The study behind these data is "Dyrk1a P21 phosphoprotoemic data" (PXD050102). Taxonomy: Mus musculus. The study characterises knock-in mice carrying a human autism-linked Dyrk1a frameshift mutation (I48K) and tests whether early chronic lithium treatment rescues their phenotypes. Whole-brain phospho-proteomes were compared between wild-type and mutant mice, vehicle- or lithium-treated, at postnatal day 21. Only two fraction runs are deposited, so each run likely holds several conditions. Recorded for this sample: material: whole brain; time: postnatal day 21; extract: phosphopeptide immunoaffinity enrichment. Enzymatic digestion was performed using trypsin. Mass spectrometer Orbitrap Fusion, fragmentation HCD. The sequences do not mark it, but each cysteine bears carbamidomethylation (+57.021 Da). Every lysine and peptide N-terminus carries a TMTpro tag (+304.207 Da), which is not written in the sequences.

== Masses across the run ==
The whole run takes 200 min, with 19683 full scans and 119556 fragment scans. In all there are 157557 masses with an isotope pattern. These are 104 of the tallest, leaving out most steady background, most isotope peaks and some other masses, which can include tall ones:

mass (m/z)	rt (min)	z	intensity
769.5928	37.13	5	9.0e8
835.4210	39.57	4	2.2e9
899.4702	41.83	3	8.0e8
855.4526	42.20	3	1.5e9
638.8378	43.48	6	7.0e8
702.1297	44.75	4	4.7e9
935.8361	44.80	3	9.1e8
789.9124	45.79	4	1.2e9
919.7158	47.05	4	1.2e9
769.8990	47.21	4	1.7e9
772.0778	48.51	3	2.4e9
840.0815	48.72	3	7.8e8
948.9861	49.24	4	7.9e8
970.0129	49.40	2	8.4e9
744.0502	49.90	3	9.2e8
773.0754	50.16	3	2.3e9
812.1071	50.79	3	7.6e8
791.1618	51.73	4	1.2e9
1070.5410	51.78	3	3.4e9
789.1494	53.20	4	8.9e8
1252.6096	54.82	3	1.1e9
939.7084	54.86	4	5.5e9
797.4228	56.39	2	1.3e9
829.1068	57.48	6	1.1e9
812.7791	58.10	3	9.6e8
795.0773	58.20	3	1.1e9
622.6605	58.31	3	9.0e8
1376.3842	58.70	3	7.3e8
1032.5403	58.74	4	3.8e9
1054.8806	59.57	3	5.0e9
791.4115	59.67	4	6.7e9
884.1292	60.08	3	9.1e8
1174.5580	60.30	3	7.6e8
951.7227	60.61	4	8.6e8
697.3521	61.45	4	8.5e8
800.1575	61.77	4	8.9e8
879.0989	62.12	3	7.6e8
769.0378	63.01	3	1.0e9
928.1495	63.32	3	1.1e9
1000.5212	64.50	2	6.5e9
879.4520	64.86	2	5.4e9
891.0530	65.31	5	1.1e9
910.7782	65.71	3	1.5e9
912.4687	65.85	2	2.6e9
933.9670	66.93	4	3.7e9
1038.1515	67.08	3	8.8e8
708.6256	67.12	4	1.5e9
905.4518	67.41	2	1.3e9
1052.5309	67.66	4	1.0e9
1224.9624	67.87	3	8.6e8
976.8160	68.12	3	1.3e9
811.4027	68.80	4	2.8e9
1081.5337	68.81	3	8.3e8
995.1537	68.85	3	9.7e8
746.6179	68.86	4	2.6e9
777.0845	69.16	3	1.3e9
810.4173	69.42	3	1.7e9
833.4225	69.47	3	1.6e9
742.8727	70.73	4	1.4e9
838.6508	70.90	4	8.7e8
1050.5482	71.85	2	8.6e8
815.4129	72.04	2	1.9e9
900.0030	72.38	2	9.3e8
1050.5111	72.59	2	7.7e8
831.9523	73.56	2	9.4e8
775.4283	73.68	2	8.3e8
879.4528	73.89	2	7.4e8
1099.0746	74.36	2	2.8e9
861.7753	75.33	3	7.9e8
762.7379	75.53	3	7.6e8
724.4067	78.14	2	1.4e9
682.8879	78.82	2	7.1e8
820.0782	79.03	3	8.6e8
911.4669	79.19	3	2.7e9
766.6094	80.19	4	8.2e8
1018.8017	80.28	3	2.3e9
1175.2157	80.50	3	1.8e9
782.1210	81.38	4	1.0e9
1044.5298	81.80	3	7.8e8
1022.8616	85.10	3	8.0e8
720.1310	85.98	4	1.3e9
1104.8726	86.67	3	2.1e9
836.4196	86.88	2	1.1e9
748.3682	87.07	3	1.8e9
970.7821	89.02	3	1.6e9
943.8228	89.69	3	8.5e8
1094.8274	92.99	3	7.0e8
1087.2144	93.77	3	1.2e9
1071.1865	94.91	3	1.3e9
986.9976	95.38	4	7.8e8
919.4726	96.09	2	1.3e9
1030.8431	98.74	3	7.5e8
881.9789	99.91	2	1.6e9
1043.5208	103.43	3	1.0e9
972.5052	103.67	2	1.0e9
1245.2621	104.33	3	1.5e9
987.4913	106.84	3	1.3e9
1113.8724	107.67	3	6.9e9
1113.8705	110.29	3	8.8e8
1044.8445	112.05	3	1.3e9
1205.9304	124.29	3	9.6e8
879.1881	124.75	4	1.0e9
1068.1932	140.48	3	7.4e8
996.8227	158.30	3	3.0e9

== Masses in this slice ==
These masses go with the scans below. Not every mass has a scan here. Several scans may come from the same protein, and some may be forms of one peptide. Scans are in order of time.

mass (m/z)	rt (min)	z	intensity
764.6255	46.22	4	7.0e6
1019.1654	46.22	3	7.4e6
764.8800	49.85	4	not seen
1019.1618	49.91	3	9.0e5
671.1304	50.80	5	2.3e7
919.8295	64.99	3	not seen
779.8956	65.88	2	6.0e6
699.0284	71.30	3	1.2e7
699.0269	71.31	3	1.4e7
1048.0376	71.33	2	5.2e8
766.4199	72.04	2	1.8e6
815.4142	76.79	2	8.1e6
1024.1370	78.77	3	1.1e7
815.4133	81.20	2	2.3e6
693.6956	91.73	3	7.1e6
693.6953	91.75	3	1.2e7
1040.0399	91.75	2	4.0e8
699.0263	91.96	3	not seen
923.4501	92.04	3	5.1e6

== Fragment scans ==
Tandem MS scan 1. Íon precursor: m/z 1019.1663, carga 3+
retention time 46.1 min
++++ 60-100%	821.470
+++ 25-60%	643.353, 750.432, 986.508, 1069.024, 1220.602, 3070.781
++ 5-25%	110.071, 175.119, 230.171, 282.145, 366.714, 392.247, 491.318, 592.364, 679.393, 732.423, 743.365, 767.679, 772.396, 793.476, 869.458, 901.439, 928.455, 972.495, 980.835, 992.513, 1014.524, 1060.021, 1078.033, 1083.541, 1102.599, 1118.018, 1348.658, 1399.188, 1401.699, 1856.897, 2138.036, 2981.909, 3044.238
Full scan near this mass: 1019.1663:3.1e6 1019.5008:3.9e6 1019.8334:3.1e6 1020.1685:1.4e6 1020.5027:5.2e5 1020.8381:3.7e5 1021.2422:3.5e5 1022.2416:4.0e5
Peptide: SVTSAAPPSPATTHQHS[+79.9663]LEEPSNGIR
Estimated confidence: 0.99
Protein: A-kinase anchor protein 5 (Akap5, D3YVF0)
Assignments:
- 110.071: imm H
- 175.119: y1+
- 282.145: int(PPS)
- 392.247: b1+
- 491.318: b2+
- 592.364: b3+
- 643.353: y6+
- 679.393: b4+
- 732.423: b5-H2O+
- 743.365: y13-H3PO4++
- 750.432: b5+
- 772.396: y7+
- 793.476: a6+
- 821.470: b6+
- 869.458: b15++
- 901.439: y8+
- 928.455: y17-H3PO4++
- 972.495: b17-H3PO4++
- 986.508: parent-H3PO4+++
- 1014.524: y9+
- 1069.024: b18-H2O++
- 1078.033: b18++
- 1083.541: y10-H3PO4+
- 1102.599: b9+
- 1118.018: y20++
- 1220.602: y11-H3PO4+
- 1348.658: y12-H3PO4+
- 2138.036: b18-NH3+

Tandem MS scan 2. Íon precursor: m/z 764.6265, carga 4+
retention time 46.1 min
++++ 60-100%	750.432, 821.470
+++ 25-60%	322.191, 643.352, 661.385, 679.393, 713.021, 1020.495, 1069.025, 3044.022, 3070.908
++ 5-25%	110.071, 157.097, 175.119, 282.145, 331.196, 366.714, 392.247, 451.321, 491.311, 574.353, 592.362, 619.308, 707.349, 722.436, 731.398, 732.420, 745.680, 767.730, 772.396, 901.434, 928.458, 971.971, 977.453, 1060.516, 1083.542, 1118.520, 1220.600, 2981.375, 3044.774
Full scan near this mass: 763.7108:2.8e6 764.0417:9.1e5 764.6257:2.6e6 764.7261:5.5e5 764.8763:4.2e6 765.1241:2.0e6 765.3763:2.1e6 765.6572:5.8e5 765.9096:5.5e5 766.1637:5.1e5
Same neutral mass as scan 1, at another charge and at about the same time. Recurring here: that scan's b3+, b4+, b5+, b6+, y1+, y6+, y7+ and y8+.
Peptide: SVTSAAPPSPATTHQHS[+79.9663]LEEPSNGIR
Estimated confidence: 0.99
Protein: A-kinase anchor protein 5 (Akap5, D3YVF0)
Assignments:
- 110.071: imm H
- 175.119: y1+
- 282.145: int(PPS)
- 392.247: b1+
- 491.311: b2+
- 574.353: b3-H2O+
- 592.362: b3+
- 643.352: y6+
- 661.385: b4-H2O+
- 679.393: b4+
- 722.436: a5+
- 732.420: b5-H2O+
- 745.680: y20+++
- 750.432: b5+
- 772.396: y7+
- 821.470: b6+
- 901.434: y8+
- 928.458: y17-H3PO4++
- 971.971: y18-H3PO4++
- 977.453: y17++
- 1020.495: y19-H3PO4++
- 1069.025: b18-H2O++
- 1083.542: y10-H3PO4+
- 1220.600: y11-H3PO4+

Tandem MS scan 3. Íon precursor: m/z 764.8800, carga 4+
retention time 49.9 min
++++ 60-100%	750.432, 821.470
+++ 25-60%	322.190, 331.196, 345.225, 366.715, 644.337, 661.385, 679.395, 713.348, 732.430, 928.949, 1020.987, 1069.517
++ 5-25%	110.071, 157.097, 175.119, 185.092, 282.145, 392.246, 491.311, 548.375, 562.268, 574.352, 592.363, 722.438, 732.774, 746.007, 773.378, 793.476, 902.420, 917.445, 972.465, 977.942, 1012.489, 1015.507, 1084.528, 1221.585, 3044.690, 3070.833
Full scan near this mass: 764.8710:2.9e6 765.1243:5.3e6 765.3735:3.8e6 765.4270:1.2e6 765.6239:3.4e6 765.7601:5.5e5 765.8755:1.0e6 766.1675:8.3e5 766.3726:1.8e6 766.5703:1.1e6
Against scan 1, this peptide measures about 1.01 Da heavier. Recurring here: scan 1's b1+, b2+, b3+, b4+, b5+, b6+ and y1+.
Peptide: SVTSAAPPS[+79.9663]PATTHQHSLEEPSN[+0.9840]GIR
Estimated confidence: 0.90
Protein: A-kinase anchor protein 5 (Akap5, D3YVF0)
Assignments:
- 110.071: imm H
- 157.097: int(PS-CO)
- 175.119: y1+
- 185.092: int(PS)
- 345.225: y3+
- 392.246: b1+
- 491.311: b2+
- 574.352: b3-H2O+
- 592.363: b3+
- 644.337: y6+
- 661.385: b4-H2O+
- 679.395: b4+
- 722.438: a5+
- 746.007: y20+++
- 750.432: b5+
- 773.378: y7+
- 793.476: a6+
- 821.470: b6+
- 902.420: y8+
- 928.949: y17-H2O++
- 972.465: y18-H3PO4++
- 1012.489: b17-H2O++
- 1015.507: y9+
- 1020.987: y19-H3PO4++
- 1069.517: b18-NH3++
- 1084.528: y10-H2O+
- 1221.585: y11-H2O+

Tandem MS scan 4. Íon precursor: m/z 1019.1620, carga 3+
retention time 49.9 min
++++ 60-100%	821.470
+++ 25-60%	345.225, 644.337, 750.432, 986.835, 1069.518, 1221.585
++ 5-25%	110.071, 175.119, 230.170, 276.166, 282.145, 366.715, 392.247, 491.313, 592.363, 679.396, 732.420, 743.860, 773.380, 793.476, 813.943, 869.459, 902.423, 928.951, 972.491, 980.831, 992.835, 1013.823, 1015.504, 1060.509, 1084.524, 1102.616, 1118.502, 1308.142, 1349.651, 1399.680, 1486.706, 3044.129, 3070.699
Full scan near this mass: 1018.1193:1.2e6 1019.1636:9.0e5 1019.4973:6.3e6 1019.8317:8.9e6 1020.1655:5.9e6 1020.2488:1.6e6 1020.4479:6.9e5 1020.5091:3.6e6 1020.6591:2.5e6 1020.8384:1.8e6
Peptide: SVTSAAPPSPAT[+79.9663]THQHSLEEPSNGIR
Estimated confidence: 0.40
Also possible: SVTSAAPPSPATT[+79.9663]HQHSLEEPSNGIR, 0.25; SVTSAAPPS[+79.9663]PATTHQHSLEEPSNGIR, 0.20
Protein: A-kinase anchor protein 5 (Akap5, D3YVF0)
Assignments, taking the likeliest candidate:
- 110.071: imm H
- 175.119: y1+
- 282.145: int(PPS)
- 345.225: y3+
- 392.247: b1+
- 491.313: b2+
- 592.363: b3+
- 679.396: b4+
- 732.420: b5-H2O+
- 743.860: y13-NH3++
- 750.432: b5+
- 793.476: a6+
- 821.470: b6+
- 972.491: b17-H3PO4++
- 1069.518: b18-NH3++
- 1084.524: y10-NH3+
- 1102.616: b9+
- 1221.585: y11-NH3+
- 1349.651: y12-NH3+
- 1486.706: y13-NH3+

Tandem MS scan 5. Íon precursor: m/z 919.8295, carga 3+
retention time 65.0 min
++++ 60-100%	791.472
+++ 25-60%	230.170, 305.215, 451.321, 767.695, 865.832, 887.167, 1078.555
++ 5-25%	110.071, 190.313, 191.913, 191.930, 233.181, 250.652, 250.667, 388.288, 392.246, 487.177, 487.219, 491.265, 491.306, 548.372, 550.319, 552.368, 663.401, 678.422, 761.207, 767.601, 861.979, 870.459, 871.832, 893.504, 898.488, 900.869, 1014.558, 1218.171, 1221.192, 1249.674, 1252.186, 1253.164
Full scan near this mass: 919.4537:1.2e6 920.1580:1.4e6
Peptide: SSAIQM[+15.9949]GT[+79.9663]PELEKETK
Estimated confidence: 0.98
Protein: A-kinase anchor protein 5 (Akap5, D3YVF0)
Assignments:
- 305.215: tag ion
- 392.246: b1+
- 451.321: y1+
- 550.319: b3+
- 552.368: y2+
- 663.401: b4+
- 678.422: y6++
- 791.472: b5+
- 887.167: parent-H3PO4+++
- 898.488: parent-CH4SO+++
- 1078.555: b8-H3PO4+

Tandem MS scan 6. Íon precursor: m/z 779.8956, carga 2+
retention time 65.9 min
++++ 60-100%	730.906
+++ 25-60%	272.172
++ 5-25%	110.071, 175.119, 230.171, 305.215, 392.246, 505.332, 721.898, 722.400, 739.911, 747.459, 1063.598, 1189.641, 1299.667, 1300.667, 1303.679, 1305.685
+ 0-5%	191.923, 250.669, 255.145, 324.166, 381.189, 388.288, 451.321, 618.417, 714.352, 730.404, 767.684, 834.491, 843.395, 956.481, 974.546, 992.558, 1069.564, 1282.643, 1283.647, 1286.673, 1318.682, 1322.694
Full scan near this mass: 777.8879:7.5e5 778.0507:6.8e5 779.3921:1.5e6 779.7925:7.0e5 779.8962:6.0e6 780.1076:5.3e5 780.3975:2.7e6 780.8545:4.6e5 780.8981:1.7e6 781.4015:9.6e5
Peptide: SLLESSAAGS[+79.9663]PR
Estimated confidence: 0.99
Protein: A-kinase anchor protein 5 (Akap5, D3YVF0)
Assignments:
- 175.119: y1+
- 255.145: y2-NH3+
- 272.172: y2+
- 305.215: tag ion
- 392.246: b1+
- 505.332: b2+
- 618.417: b3+
- 714.352: y8-H3PO4+
- 730.906: parent-H3PO4++
- 747.459: b4+
- 834.491: b5+
- 843.395: y9-H3PO4+
- 956.481: y10-H3PO4+
- 974.546: b7-H2O+
- 992.558: b7+
- 1063.598: b8+
- 1069.564: y11-H3PO4+
- 1189.641: b10-H3PO4+

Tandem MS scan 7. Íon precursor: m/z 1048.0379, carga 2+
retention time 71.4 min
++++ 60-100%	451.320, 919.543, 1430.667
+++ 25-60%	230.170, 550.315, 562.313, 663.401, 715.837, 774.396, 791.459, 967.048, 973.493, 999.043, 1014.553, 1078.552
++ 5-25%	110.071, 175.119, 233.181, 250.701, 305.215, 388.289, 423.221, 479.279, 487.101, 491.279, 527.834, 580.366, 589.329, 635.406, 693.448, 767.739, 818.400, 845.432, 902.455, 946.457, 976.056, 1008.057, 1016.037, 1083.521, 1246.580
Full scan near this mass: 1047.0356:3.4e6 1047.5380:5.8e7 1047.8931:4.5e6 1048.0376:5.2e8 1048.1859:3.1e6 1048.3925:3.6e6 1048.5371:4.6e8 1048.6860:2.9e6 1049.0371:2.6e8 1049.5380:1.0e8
Relative to scan 5, this peptide measures about 662.41 Da lighter. Shared peaks include scan 5's b3+, b4+, b5+ and y1+.
Peptide: SSAIQM[+15.9949]GT[+79.9663]PELEK
Estimated confidence: 0.99
Protein: A-kinase anchor protein 5 (Akap5, D3YVF0)
Assignments:
- 305.215: tag ion
- 451.320: y1+
- 479.279: b2+
- 550.315: b3+
- 580.366: y2+
- 635.406: a4+
- 663.401: b4+
- 693.448: y3+
- 791.459: b5+
- 919.543: y5+
- 999.043: parent-H3PO4++
- 1016.037: parent-CH4SO++
- 1078.552: b8-H3PO4+
- 1083.521: y6-NH3+

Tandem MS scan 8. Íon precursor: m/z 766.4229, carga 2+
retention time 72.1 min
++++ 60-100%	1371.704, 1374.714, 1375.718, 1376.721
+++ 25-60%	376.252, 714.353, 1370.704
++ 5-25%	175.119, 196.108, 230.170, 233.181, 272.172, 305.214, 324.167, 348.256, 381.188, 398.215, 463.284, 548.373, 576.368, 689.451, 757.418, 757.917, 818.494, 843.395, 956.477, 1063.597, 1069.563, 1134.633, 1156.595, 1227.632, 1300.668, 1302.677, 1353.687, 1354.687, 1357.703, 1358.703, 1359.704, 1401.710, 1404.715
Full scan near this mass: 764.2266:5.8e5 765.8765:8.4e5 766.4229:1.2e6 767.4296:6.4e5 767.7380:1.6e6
Peptide: ASLLESSAAGS[-18.0106]PR
Estimated confidence: 0.90
Protein: A-kinase anchor protein 5 (Akap5, D3YVF0)
Assignments:
- 175.119: y1+
- 272.172: y2+
- 305.214: tag ion
- 324.167: y3-NH3+
- 348.256: a1+
- 376.252: b1+
- 381.188: y4-NH3+
- 398.215: y4+
- 463.284: b2+
- 548.373: a3+
- 576.368: b3+
- 689.451: b4+
- 714.353: y8+
- 757.418: parent-H2O++
- 757.917: parent-NH3++
- 818.494: b5+
- 843.395: y9+
- 956.477: y10+
- 1063.597: b8+
- 1069.563: y11+
- 1134.633: b9+
- 1156.595: y12+

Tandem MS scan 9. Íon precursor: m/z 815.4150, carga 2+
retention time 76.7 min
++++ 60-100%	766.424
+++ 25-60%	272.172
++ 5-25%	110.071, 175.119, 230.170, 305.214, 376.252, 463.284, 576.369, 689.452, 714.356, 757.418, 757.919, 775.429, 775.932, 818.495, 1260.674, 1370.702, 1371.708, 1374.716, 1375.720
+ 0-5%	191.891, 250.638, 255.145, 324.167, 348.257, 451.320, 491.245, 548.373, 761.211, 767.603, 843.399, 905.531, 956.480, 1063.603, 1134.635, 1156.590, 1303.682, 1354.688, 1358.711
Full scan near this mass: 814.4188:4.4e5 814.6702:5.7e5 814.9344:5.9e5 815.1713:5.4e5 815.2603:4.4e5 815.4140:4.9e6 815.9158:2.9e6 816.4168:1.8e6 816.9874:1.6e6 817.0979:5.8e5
Against scan 6, the neutral mass is about 71.04 Da heavier. Recurring here: scan 6's y1+ and y2+. Shifted by that mass: scan 6's b1+ to 463.284 (b2+ here), b2+ to 576.369 (b3+ here), b3+ to 689.452 (b4+ here), b4+ to 818.495 (b5+ here), b5+ to 905.531 (b6+ here).
Peptide: ASLLESSAAGS[+79.9663]PR
Estimated confidence: 0.99
Protein: A-kinase anchor protein 5 (Akap5, D3YVF0)
Assignments:
- 175.119: y1+
- 255.145: y2-NH3+
- 272.172: y2+
- 305.214: tag ion
- 348.257: a1+
- 376.252: b1+
- 463.284: b2+
- 548.373: a3+
- 576.369: b3+
- 689.452: b4+
- 714.356: y8-H3PO4+
- 766.424: parent-H3PO4++
- 818.495: b5+
- 843.399: y9-H3PO4+
- 905.531: b6+
- 956.480: y10-H3PO4+
- 1063.603: b8+
- 1134.635: b9+
- 1156.590: y12-H3PO4+
- 1260.674: b11-H3PO4+

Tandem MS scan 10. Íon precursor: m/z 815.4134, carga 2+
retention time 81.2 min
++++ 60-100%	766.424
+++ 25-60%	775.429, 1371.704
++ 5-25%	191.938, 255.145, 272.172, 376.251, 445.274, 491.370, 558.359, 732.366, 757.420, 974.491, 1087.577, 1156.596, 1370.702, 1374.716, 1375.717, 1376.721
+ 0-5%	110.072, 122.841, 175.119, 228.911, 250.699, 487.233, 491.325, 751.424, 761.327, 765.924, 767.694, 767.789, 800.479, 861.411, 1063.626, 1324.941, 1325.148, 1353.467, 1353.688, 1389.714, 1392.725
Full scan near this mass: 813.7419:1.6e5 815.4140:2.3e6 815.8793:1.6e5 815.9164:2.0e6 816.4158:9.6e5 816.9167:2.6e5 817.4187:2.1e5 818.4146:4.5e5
Same precursor as scan 9, but 5 min later. A modification may sit on another residue here, which would move the fragments between the two sites. The peaks in common include that scan's b1+, y1+ and y2+.
Peptide: AS[+79.9663]LLESSAAGSPR
Estimated confidence: 0.99
Protein: A-kinase anchor protein 5 (Akap5, D3YVF0)
Assignments:
- 175.119: y1+
- 255.145: y2-NH3+
- 272.172: y2+
- 376.251: b1+
- 445.274: b2-H3PO4+
- 558.359: b3-H3PO4+
- 732.366: y8+
- 766.424: parent-H3PO4++
- 800.479: b5-H3PO4+
- 861.411: y9+
- 974.491: y10+
- 1087.577: y11+
- 1156.596: y12-H3PO4+

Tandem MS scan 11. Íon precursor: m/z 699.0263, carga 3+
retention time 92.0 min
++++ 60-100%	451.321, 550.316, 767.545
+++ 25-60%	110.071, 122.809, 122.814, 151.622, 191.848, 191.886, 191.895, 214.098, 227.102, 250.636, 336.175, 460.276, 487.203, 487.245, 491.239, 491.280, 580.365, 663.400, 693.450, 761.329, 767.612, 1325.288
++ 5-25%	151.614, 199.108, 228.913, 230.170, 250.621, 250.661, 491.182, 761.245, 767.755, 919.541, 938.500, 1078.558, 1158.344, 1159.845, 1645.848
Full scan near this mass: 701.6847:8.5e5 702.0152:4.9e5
Same neutral mass as scan 7, at another charge, but 21 min later. Shared peaks include scan 7's b3+, b4+, y1+, y2+, y3+ and y5+.
Peptide: SSAIQM[+15.9949]GT[+79.9663]PELEK
Estimated confidence: 0.99
Protein: A-kinase anchor protein 5 (Akap5, D3YVF0)
Assignments:
- 451.321: y1+
- 460.276: y5++
- 550.316: b3+
- 580.365: y2+
- 663.400: b4+
- 693.450: y3+
- 919.541: y5+
- 938.500: b6+
- 1078.558: b8-H3PO4+

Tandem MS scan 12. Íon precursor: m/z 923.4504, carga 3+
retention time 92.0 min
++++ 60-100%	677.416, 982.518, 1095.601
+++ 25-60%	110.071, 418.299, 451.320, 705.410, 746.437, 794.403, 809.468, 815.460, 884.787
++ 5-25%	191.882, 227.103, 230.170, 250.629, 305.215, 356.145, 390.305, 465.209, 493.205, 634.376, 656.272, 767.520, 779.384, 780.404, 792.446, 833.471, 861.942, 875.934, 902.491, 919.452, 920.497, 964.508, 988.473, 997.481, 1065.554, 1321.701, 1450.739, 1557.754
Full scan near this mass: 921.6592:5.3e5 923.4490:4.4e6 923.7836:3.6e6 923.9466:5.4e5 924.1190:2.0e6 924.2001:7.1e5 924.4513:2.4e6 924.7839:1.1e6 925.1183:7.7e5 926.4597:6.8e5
Peptide: SAAPPSPATTHQHSLEEPS[+79.9663]NGIR
Estimated confidence: 0.20
Also possible: SAAPPSPATTHQHS[+79.9663]LEEPSNGIR, 0.10; RSASHPGSCSSERS[+79.9663]SCSIK, 0.05
Protein: A-kinase anchor protein 5 (Akap5, D3YVF0), if the peptide is right
Assignments, taking the likeliest candidate:
- 110.071: imm H
- 305.215: tag ion
- 794.403: b13++
- 815.460: b6+
- 1450.739: b12+

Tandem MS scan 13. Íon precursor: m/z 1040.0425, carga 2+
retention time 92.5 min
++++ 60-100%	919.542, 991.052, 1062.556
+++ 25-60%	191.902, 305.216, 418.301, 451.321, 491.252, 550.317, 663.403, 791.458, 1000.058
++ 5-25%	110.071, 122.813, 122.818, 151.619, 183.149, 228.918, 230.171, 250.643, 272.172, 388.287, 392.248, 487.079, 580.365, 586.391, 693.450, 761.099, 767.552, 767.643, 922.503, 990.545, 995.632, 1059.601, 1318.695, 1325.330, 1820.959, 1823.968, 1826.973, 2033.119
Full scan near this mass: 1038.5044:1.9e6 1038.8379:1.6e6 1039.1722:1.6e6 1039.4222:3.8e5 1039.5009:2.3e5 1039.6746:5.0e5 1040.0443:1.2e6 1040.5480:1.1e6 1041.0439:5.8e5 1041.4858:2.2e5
Compared with scan 11, this peptide measures about 15.99 Da lighter. Recurring here: that scan's b3+, b4+, y1+, y2+, y3+ and y5+. Moved by the same mass: scan 11's b6+ to 922.503.
Peptide: SSAIQMGT[+79.9663]PELEK
Estimated confidence: 0.99
Protein: A-kinase anchor protein 5 (Akap5, D3YVF0)
Assignments:
- 305.216: tag ion
- 392.248: b1+
- 451.321: y1+
- 550.317: b3+
- 580.365: y2+
- 663.403: b4+
- 693.450: y3+
- 791.458: b5+
- 919.542: y5+
- 922.503: b6+
- 991.052: parent-H3PO4++
- 1059.601: y7-H3PO4+
- 1062.556: b8-H3PO4+
- 1318.695: y9-H3PO4+

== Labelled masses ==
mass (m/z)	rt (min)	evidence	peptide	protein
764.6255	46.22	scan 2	SVTSAAPPSPATTHQHS[+79.9663]LEEPSNGIR	Akap5
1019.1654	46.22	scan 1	SVTSAAPPSPATTHQHS[+79.9663]LEEPSNGIR	Akap5
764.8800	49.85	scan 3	SVTSAAPPS[+79.9663]PATTHQHSLEEPSN[+0.9840]GIR	Akap5
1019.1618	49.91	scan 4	SVTSAAPPSPAT[+79.9663]THQHSLEEPSNGIR (site uncertain)	Akap5
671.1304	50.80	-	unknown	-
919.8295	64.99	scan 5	SSAIQM[+15.9949]GT[+79.9663]PELEKETK	Akap5
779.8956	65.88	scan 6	SLLESSAAGS[+79.9663]PR	Akap5
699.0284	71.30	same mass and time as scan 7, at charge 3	SSAIQM[+15.9949]GT[+79.9663]PELEK	Akap5
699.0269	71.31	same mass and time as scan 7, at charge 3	SSAIQM[+15.9949]GT[+79.9663]PELEK	Akap5
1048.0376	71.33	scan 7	SSAIQM[+15.9949]GT[+79.9663]PELEK	Akap5
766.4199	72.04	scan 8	ASLLESSAAGS[-18.0106]PR	Akap5
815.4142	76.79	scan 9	ASLLESSAAGS[+79.9663]PR	Akap5
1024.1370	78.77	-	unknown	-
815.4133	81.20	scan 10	AS[+79.9663]LLESSAAGSPR	Akap5
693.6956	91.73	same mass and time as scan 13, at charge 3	SSAIQMGT[+79.9663]PELEK	Akap5
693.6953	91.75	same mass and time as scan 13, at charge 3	SSAIQMGT[+79.9663]PELEK	Akap5
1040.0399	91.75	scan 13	SSAIQMGT[+79.9663]PELEK	Akap5
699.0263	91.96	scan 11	SSAIQM[+15.9949]GT[+79.9663]PELEK	Akap5
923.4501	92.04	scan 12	SAAPPSPATTHQHSLEEPS[+79.9663]NGIR (only a guess)	Akap5, if the peptide is right

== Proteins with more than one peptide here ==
- Scans 1, 2, 3, 4, 5, 6, 7, 8, 9, 10, 11 and 13: 5 peptides of A-kinase anchor protein 5 (Akap5, D3YVF0). These scans cover residues 213-228 and 241-279 of its 745 residues. Scan 12 may belong here too.